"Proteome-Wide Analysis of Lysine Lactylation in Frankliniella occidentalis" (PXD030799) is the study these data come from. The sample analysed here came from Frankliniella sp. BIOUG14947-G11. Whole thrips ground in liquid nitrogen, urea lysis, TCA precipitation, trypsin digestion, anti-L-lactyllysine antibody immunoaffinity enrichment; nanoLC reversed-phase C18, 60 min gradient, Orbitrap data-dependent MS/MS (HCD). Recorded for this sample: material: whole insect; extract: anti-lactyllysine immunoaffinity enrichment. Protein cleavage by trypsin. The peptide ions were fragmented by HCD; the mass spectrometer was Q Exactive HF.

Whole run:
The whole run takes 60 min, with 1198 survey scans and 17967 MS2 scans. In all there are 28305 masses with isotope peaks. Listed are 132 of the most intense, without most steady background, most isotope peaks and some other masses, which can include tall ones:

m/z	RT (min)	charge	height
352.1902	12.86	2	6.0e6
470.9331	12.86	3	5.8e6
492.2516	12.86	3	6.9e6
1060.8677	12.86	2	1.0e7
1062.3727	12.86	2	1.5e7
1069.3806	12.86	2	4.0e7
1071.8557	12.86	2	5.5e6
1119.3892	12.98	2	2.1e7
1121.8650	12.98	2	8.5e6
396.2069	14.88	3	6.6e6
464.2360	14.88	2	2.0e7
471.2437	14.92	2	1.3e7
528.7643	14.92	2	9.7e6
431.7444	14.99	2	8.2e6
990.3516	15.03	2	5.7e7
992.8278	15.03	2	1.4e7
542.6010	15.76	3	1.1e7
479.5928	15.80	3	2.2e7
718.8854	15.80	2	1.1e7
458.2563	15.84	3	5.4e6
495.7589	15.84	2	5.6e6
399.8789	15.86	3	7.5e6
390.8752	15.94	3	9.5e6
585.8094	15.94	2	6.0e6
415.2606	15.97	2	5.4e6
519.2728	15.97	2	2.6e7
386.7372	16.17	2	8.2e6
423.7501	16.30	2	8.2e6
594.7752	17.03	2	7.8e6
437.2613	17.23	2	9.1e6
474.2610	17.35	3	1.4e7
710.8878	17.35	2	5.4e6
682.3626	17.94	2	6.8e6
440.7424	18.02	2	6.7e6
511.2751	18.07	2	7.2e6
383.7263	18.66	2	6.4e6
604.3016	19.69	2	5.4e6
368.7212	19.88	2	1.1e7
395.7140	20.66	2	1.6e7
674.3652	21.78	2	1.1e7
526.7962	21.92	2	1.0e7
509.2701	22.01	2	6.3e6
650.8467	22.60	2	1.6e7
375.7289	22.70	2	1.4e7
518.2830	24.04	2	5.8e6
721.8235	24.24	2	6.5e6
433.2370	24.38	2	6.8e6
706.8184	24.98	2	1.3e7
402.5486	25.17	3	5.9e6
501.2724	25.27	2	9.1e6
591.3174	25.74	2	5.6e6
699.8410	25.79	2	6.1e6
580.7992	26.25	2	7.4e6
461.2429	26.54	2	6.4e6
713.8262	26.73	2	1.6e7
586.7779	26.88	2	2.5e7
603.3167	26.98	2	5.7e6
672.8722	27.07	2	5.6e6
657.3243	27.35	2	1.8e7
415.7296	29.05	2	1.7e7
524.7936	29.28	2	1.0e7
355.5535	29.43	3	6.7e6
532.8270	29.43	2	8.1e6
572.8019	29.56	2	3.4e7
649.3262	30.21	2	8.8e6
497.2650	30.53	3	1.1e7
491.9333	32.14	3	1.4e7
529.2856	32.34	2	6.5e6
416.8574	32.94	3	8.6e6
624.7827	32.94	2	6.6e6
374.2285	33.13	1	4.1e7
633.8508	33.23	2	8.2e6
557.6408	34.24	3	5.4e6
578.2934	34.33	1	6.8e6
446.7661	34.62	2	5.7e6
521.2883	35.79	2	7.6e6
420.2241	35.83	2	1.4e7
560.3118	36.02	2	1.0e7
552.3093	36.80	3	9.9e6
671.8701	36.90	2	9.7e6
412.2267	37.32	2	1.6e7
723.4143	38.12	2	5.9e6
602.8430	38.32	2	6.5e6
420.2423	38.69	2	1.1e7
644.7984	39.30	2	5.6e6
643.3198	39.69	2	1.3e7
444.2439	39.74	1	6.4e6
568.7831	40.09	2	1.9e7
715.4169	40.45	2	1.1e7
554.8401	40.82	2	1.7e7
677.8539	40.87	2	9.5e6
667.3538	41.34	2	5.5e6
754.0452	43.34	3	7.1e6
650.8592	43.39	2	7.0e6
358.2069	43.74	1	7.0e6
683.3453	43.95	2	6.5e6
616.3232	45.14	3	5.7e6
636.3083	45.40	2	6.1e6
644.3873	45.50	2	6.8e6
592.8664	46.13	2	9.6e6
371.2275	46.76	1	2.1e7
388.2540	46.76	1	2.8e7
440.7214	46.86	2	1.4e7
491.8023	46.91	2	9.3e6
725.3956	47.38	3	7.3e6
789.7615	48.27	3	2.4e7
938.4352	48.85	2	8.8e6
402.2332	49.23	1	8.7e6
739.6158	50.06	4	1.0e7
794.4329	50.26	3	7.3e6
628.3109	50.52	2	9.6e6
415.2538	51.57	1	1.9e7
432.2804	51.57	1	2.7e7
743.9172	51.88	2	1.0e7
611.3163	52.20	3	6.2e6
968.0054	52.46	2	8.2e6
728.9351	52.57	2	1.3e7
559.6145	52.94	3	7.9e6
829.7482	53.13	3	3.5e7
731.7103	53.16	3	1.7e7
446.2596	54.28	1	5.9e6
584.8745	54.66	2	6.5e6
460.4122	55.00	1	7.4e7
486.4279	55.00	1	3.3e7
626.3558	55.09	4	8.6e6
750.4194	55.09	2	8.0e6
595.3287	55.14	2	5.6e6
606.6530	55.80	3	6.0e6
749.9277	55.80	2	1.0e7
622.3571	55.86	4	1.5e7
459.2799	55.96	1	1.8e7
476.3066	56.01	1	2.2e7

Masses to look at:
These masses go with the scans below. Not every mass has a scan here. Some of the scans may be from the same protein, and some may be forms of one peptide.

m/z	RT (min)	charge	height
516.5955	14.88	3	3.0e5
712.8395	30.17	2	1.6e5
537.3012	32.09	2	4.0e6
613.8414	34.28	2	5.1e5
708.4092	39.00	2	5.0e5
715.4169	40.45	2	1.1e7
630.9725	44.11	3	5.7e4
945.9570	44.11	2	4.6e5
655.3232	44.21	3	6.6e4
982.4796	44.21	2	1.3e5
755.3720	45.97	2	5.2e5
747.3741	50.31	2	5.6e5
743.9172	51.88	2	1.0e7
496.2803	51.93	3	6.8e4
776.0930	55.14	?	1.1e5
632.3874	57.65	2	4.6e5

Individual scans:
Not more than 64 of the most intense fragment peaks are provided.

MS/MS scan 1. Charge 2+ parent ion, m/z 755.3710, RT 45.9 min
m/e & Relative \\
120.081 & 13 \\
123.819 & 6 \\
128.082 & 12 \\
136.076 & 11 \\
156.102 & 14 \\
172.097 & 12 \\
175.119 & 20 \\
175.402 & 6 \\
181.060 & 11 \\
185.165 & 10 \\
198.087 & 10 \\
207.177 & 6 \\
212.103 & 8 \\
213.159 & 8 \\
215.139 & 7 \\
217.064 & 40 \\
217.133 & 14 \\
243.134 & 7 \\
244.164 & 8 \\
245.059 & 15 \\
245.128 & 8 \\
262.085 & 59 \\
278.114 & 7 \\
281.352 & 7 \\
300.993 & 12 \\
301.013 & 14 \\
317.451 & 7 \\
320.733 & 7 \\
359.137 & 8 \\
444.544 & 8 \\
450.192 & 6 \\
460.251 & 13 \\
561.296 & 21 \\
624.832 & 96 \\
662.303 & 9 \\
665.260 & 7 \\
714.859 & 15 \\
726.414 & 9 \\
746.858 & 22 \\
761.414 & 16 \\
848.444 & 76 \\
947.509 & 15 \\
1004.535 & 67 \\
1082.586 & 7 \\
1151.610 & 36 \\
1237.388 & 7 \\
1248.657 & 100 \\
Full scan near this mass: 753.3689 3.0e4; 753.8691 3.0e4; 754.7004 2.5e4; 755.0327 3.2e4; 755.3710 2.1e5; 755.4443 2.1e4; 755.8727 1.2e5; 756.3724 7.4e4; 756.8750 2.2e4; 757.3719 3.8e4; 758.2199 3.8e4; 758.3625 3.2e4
Peak annotations: 1248.657 (y11), 624.832 (y11(2+)), 848.444 (y7), 1004.535 (y9), 262.085 (b2), 1151.610 (y10), 746.858 (precursor-17(2+)), 561.296 (y5), 175.119 (y1), 761.414 (y6), 245.059 (b2-17), 947.509 (y8), 217.133 (int PF-28), 460.251 (y4), 120.081 (Imm-F), 198.087 (b2-64), 662.303 (b6), 212.103 (int NP), 359.137 (b3), 245.128 (int PF)
Candidates:
- M(+15.99)NPFGVSK(+72.02)TGLDR, probability 90%

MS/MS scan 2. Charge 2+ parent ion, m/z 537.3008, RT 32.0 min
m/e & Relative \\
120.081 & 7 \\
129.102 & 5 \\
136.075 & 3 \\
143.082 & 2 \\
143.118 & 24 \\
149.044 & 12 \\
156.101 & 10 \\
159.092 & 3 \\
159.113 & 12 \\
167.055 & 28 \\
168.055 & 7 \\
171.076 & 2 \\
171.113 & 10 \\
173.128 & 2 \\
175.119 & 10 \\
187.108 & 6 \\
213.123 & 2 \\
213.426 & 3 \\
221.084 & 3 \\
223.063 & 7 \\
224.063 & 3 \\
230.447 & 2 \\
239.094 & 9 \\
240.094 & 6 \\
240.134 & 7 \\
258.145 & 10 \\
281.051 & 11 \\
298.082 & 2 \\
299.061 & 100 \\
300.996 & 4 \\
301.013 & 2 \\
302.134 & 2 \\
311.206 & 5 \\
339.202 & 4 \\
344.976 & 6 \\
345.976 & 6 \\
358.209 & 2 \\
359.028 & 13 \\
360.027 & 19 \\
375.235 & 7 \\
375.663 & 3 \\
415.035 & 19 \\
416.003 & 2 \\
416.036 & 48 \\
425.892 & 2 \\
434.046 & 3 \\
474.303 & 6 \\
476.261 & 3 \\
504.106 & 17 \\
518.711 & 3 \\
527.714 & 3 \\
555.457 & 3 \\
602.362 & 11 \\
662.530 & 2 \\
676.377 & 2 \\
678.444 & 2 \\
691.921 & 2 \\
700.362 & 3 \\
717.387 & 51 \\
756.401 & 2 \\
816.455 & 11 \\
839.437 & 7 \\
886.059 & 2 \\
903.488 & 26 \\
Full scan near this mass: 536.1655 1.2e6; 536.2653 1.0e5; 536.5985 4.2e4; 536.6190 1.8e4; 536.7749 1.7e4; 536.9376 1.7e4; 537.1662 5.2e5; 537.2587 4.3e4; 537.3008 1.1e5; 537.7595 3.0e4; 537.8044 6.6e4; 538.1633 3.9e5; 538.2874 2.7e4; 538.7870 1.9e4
Peak annotations: 717.387 (y5), 903.488 (y7), 143.118 (a2), 816.455 (y6), 602.362 (y4), 175.119 (y1), 171.113 (b2), 258.145 (b3), 375.235 (y2), 240.134 (b3-18), 474.303 (y3), 339.202 (b4-18), 700.362 (y5-17), 358.209 (y2-17), 302.134 (int SVD)
Candidates:
- GLSVDQVK(+72.02)R, probability 90%

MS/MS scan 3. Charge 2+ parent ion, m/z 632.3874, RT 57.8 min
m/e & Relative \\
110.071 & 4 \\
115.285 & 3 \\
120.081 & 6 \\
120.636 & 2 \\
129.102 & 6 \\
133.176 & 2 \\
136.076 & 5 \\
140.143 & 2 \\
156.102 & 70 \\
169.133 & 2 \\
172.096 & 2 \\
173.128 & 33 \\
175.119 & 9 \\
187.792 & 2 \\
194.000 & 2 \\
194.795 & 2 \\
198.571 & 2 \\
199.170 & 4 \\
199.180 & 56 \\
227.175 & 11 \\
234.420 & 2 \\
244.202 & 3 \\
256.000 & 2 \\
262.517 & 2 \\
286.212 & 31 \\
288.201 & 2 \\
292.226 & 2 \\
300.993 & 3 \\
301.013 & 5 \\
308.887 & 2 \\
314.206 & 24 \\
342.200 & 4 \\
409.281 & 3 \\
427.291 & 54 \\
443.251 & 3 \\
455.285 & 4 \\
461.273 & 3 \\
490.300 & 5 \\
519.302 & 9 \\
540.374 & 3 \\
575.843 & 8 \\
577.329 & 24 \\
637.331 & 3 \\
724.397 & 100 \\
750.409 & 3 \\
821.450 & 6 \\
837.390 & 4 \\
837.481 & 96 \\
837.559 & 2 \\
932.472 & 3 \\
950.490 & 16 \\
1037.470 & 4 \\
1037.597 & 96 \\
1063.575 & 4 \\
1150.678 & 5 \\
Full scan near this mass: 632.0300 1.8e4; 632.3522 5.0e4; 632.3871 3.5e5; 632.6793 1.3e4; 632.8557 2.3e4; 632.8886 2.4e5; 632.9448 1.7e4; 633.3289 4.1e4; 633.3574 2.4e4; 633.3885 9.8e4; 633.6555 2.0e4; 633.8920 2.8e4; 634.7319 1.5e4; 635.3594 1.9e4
Peak annotations: 724.397 (y6), 837.481 (y7), 1037.597 (y8), 199.180 (a2), 427.291 (b3), 286.212 (int IK(+72.02)-28), 314.206 (int IK(+72.02)), 577.329 (y5), 227.175 (b2), 175.119 (y1), 519.302 (y8(2+)), 575.843 (y9(2+)), 120.081 (Imm-F), 1150.678 (y9), 490.300 (y4), 540.374 (b4), 461.273 (int K(+72.02)IF), 409.281 (b3-18), 288.201 (y2)
Candidates:
- IIK(+72.02)IFSTTLR, probability 90%

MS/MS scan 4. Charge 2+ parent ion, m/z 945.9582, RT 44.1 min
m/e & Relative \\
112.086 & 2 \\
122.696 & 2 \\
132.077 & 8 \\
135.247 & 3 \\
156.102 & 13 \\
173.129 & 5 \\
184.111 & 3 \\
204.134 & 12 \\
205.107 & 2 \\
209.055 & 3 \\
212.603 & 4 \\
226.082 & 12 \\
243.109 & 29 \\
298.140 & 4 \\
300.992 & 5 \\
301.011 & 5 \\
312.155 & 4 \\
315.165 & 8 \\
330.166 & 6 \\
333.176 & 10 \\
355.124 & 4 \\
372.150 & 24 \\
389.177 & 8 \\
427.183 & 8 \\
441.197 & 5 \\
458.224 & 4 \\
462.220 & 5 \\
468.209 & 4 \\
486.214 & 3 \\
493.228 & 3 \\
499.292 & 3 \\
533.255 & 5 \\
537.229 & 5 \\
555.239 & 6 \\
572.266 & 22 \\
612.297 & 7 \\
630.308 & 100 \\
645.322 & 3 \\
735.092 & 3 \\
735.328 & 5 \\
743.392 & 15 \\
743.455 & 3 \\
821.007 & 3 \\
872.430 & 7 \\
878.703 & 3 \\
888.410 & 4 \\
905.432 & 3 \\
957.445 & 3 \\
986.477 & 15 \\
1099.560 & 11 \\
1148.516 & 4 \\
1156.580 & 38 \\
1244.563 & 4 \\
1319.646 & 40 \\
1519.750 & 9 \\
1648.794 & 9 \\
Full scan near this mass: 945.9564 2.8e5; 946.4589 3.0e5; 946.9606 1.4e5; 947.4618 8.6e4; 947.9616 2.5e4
Peak annotations: 630.308 (y6), 1319.646 (y12), 1156.580 (y11), 243.109 (b2), 372.150 (b3), 572.266 (b4), 743.392 (y7), 986.477 (y9), 226.082 (b2-17), 204.134 (y2), 1099.560 (y10), 333.176 (y3), 1519.750 (y13), 1648.794 (y14), 315.165 (y3-18), 427.183 (int PAEE), 612.297 (y6-18), 872.430 (y8), 330.166 (int EK(+72.02)), 555.239 (b4-17), 462.220 (y4), 735.328 (b5), 533.255 (y5), 1148.516 (b9), 888.410 (b7-17), 312.155 (int EK(+72.02)-18), 355.124 (b3-17), 298.140 (int PAE), 458.224 (int QEK(+72.02)), 905.432 (b7), 493.228 (int EK(+72.02)Y)
Candidates:
- NQEK(+72.02)YGLNELPAEEGK, probability 90%

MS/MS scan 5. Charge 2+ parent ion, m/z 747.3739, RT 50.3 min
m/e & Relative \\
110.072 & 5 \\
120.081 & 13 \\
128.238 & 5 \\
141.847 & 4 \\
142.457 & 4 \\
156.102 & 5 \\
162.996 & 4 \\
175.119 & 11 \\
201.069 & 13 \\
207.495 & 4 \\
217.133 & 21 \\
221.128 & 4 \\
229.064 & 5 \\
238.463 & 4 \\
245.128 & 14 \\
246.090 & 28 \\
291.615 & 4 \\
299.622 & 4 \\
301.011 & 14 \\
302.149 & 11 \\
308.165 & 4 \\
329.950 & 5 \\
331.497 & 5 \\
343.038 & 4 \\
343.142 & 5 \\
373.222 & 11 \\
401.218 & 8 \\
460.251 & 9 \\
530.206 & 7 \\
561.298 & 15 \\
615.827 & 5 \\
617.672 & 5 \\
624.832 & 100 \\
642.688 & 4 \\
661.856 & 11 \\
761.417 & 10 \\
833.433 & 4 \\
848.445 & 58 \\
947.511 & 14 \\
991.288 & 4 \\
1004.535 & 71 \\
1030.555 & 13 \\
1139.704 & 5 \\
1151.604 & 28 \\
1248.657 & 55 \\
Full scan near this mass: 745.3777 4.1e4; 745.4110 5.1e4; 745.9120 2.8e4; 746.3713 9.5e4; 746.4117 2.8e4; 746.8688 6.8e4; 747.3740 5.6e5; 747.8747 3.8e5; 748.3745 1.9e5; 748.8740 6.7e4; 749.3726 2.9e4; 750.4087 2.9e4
Compared with scan 1, this peptide measures about 15.99 Da lighter. The peaks in common include that scan's y5, y6, y7, y8, y9, y10, y11 and y11(2+). Moved by the same mass: that scan's b2 to 246.090, b3 to 343.142.
Peak annotations: 624.832 (y11(2+)), 1004.535 (y9), 848.445 (y7), 1248.657 (y11), 1151.604 (y10), 246.090 (b2), 217.133 (int PF-28), 561.298 (y5), 245.128 (int PF), 947.511 (y8), 120.081 (Imm-F), 175.119 (y1), 302.149 (int PFG), 761.417 (y6), 460.251 (y4), 401.218 (int PFGV), 530.206 (b5-17), 615.827 (y11-18(2+)), 229.064 (b2-17), 343.142 (b3)
Candidates:
- MNPFGVSK(+72.02)TGLDR, probability 90%

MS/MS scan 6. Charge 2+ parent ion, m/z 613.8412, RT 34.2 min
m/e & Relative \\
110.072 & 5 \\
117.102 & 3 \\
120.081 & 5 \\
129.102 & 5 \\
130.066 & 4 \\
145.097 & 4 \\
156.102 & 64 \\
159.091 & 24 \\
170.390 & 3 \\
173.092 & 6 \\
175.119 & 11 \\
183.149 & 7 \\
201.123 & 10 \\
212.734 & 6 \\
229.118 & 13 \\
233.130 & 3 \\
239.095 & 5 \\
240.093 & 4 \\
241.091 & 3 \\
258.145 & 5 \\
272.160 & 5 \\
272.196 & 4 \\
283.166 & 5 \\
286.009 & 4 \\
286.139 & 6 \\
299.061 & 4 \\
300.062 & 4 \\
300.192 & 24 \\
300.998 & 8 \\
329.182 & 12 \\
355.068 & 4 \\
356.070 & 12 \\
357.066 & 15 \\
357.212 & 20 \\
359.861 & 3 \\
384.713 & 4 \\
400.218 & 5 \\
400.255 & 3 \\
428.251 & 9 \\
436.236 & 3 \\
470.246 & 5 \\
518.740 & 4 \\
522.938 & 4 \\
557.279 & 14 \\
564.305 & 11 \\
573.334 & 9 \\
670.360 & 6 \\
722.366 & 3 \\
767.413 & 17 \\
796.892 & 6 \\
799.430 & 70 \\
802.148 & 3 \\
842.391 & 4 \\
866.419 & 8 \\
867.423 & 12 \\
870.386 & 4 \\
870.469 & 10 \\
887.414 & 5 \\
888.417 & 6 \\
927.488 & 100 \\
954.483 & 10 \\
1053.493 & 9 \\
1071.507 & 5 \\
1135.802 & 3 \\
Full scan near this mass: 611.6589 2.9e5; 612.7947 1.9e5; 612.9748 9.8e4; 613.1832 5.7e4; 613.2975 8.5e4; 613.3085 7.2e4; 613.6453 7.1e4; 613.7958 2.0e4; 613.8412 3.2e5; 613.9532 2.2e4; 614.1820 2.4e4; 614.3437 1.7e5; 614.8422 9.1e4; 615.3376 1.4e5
Peak annotations: 927.488 (y9), 799.430 (y7), 300.192 (b2), 357.212 (b3), 329.182 (int K(+72.02)GA), 175.119 (y1), 564.305 (y10(2+)), 870.469 (y8), 428.251 (b4), 573.334 (y5), 286.139 (int EGV), 400.218 (y7(2+)), 258.145 (int K(+72.02)G), 283.166 (b2-17), 272.196 (a2), 400.255 (a4)
Candidates:
- VK(+72.02)GAPEGVLER, probability 90%

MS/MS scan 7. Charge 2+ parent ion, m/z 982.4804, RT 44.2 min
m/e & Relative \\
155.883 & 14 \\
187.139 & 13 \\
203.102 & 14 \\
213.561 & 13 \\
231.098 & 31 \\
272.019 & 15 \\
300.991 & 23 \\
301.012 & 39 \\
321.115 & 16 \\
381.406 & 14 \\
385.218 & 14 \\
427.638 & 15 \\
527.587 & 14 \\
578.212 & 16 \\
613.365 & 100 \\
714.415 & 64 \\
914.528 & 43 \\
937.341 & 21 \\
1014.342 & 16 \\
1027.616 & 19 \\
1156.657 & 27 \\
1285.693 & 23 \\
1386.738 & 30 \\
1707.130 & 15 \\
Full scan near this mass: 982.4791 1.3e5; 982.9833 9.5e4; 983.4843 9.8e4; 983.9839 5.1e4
Peak annotations: 613.365 (y5), 714.415 (y6), 914.528 (y7), 231.098 (b2), 1386.738 (y11), 1156.657 (y9), 1285.693 (y10), 937.341 (b8), 1027.616 (y8), 578.212 (b5), 385.218 (y3-18), 203.102 (a2)
Candidates:
- TEMSETEEIK(+72.02)TPLQQK, probability 90%

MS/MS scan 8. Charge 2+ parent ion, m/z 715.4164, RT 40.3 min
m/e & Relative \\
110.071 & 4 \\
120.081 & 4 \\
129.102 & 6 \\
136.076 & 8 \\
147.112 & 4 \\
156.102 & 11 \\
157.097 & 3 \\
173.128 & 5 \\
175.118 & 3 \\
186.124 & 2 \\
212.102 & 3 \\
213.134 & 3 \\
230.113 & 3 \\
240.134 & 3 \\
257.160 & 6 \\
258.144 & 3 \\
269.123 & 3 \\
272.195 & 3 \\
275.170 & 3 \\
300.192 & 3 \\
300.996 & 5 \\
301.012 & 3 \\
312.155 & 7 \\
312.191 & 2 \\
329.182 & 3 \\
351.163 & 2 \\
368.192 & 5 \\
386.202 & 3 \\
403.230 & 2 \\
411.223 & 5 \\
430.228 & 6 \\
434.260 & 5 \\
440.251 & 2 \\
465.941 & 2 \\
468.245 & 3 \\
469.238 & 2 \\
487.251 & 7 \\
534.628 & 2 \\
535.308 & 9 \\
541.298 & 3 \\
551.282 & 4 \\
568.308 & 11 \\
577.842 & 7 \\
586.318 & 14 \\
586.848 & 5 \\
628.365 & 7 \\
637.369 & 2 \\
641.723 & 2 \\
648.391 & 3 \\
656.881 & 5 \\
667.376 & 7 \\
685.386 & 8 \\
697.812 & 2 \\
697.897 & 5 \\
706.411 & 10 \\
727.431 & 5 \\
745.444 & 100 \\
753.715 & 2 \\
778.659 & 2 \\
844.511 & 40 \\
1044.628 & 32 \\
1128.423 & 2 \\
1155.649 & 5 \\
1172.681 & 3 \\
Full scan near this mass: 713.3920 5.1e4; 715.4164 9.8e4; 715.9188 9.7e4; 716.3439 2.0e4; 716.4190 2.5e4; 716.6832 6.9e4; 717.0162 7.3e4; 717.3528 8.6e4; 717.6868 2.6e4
Peak annotations: 745.444 (y7), 844.511 (y8), 1044.628 (y9), 586.318 (b5), 568.308 (b5-18), 706.411 (precursor-18(2+)), 535.308 (y5), 685.386 (b6), 628.365 (y11-18(2+)), 667.376 (b6-18), 487.251 (int GTQK(+72.02)), 577.842 (y10-18(2+)), 129.102 (a2), 430.228 (int TQK(+72.02)), 727.431 (y7-18), 656.881 (y12-18(2+)), 586.848 (y10(2+)), 368.192 (b4-18), 1155.649 (y10-17), 434.260 (y4), 147.112 (y1), 386.202 (b4), 212.102 (int TQ-18), 300.192 (int K(+72.02)V), 240.134 (b3-18), 157.097 (b2), 258.144 (b3), 1172.681 (y10), 230.113 (int TQ), 648.391 (y6), 329.182 (int QK(+72.02)), 272.195 (int K(+72.02)V-28), 637.369 (y11(2+)), 312.191 (int PLT)
Candidates:
- VGTQK(+72.02)VPLTSSLK, probability 90%

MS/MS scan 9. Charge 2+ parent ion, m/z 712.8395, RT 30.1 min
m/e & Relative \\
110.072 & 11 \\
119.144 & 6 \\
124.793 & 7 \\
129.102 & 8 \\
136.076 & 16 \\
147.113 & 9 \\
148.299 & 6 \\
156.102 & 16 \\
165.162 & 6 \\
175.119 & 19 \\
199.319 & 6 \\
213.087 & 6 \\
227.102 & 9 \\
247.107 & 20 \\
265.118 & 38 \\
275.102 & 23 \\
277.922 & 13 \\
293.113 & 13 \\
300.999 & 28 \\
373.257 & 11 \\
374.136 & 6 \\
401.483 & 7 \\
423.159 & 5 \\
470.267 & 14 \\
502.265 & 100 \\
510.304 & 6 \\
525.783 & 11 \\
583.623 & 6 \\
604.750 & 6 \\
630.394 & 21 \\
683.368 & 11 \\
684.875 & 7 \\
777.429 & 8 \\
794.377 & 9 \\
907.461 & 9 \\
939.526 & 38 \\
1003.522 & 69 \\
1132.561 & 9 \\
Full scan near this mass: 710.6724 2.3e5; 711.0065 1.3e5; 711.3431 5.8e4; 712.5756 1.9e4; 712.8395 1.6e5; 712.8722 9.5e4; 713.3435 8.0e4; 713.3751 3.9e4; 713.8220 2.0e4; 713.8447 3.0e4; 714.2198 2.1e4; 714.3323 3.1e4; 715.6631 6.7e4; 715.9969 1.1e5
Peak annotations: 502.265 (y8(2+)), 1003.522 (y8), 265.118 (a2), 939.526 (y8-64), 275.102 (b2-18), 630.394 (y5), 175.119 (y1), 136.076 (Imm-Y), 470.267 (y8-64(2+)), 293.113 (b2), 373.257 (y3), 1132.561 (y9), 227.102 (int EP), 777.429 (y6), 374.136 (int PEM(+15.99))
Candidates:
- EYEPEM(+15.99)GK(+72.02)VVR, probability 90%

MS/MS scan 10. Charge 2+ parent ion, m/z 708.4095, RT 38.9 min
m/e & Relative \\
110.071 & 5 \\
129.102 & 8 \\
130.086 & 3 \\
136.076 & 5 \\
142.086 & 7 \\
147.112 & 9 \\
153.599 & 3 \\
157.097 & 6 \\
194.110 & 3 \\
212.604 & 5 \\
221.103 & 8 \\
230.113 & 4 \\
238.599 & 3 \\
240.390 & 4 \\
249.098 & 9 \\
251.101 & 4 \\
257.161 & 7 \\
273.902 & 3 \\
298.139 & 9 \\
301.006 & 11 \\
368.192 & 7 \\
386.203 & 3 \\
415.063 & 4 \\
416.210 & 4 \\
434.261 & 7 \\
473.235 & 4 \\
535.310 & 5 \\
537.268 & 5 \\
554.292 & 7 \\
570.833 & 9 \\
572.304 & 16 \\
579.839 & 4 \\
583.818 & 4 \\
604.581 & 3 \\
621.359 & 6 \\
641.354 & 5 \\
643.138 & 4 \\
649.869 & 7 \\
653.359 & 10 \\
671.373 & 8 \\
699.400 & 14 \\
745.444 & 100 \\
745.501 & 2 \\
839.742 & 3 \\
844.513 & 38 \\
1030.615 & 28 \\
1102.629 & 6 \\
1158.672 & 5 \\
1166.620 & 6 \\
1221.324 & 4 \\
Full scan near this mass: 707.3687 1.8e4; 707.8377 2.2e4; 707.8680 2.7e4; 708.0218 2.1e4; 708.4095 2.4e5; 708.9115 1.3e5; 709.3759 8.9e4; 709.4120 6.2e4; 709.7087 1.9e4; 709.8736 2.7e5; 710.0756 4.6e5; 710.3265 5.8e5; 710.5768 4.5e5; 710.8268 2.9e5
Compared with scan 8, this peptide measures about 14.01 Da lighter. Shared peaks include scan 8's b2, b4, y1, y4, y5, y7 and y8. Shifted by that mass, divided by the ion's charge: that scan's b5 to 572.304, b6 to 671.373, y9 to 1030.615, y10 to 1158.672, y10(2+) to 579.839.
Peak annotations: 745.444 (y7), 844.513 (y8), 1030.615 (y9), 572.304 (b5), 699.400 (precursor-18(2+)), 653.359 (b6-18), 147.112 (y1), 570.833 (y10-18(2+)), 671.373 (b6), 129.102 (a2), 554.292 (b5-18), 434.261 (y4), 649.869 (y12-18(2+)), 368.192 (b4-18), 621.359 (y11-18(2+)), 157.097 (b2), 535.310 (y5), 1158.672 (y10), 579.839 (y10(2+)), 416.210 (int TQK(+58.01)), 473.235 (int GTQK(+58.01)), 230.113 (int TQ), 386.203 (b4), 130.086 (y1-17)
Candidates:
- VGTQK(+58.01)VPLTSSLK, probability 75%

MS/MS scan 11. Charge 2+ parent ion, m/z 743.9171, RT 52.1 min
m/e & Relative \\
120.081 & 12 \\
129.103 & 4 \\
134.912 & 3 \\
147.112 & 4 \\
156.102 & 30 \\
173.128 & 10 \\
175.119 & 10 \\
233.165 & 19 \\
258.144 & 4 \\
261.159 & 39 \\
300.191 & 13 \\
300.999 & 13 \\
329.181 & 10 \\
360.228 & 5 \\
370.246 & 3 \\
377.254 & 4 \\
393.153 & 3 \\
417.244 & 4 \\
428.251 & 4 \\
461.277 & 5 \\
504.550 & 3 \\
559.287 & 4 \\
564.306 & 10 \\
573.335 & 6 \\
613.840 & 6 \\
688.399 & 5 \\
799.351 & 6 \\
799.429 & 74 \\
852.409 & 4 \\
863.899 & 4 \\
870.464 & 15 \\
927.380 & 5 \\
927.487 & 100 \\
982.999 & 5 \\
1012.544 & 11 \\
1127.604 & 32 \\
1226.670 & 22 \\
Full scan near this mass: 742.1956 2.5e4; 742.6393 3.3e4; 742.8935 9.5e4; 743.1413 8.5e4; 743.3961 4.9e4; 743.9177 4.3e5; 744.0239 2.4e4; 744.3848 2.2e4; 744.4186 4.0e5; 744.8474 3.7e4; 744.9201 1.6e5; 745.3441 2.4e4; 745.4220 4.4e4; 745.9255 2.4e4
Relative to scan 6, the neutral mass is about 260.15 Da heavier. Recurring here: that scan's y1, y5, y7, y8, y9 and y10(2+). Moved by the same mass: that scan's b4 to 688.399 (b6 here).
Peak annotations: 927.487 (y9), 799.429 (y7), 261.159 (b2), 1127.604 (y10), 1226.670 (y11), 233.165 (a2), 870.464 (y8), 300.191 (int VK(+72.02)), 120.081 (Imm-F), 329.181 (int K(+72.02)GA), 175.119 (y1), 564.306 (y10(2+)), 613.840 (y11(2+)), 573.335 (y5), 688.399 (b6), 360.228 (b3), 417.244 (y3), 428.251 (int VK(+72.02)GA), 258.144 (int K(+72.02)G)
Candidates:
- LFVK(+72.02)GAPEGVLER, probability 90%

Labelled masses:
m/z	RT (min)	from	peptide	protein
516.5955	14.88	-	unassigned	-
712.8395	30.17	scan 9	EYEPEM(+15.99)GK(+72.02)VVR	Calcium-transporting ATPase (A0A6J1T0Z0)
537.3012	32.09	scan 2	GLSVDQVK(+72.02)R	Calcium-transporting ATPase (A0A6J1T0Z0)
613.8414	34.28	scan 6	VK(+72.02)GAPEGVLER	Calcium-transporting ATPase (A0A6J1T0Z0)
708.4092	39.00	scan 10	VGTQK(+58.01)VPLTSSLK (uncertain)	Calcium-transporting ATPase (A0A6J1T0Z0), if the peptide is right
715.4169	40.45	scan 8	VGTQK(+72.02)VPLTSSLK	Calcium-transporting ATPase (A0A6J1T0Z0)
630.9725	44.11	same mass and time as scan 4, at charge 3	NQEK(+72.02)YGLNELPAEEGK	Calcium-transporting ATPase (A0A6J1T0Z0)
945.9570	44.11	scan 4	NQEK(+72.02)YGLNELPAEEGK	Calcium-transporting ATPase (A0A6J1T0Z0)
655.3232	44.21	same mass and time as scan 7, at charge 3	TEMSETEEIK(+72.02)TPLQQK	Calcium-transporting ATPase (A0A6J1T0Z0)
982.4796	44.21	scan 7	TEMSETEEIK(+72.02)TPLQQK	Calcium-transporting ATPase (A0A6J1T0Z0)
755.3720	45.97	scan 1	M(+15.99)NPFGVSK(+72.02)TGLDR	Calcium-transporting ATPase (A0A6J1T0Z0)
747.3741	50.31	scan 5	MNPFGVSK(+72.02)TGLDR	Calcium-transporting ATPase (A0A6J1T0Z0)
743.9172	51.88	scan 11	LFVK(+72.02)GAPEGVLER	Calcium-transporting ATPase (A0A6J1T0Z0)
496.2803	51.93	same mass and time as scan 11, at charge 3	LFVK(+72.02)GAPEGVLER	Calcium-transporting ATPase (A0A6J1T0Z0)
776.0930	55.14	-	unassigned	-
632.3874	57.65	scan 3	IIK(+72.02)IFSTTLR	Calcium-transporting ATPase (A0A6J1T0Z0)

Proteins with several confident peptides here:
- Scans 1, 2, 3, 4, 5, 6, 7, 8, 9 and 11: 9 peptides of Calcium-transporting ATPase (LOC113212421, A0A6J1T0Z0, Frankliniella occidentalis). These scans cover residues 23-47, 121-131, 165-174, 237-252, 452-464, 512-524 and 530-542 of its 1001 residues. Scan 10 may belong here too.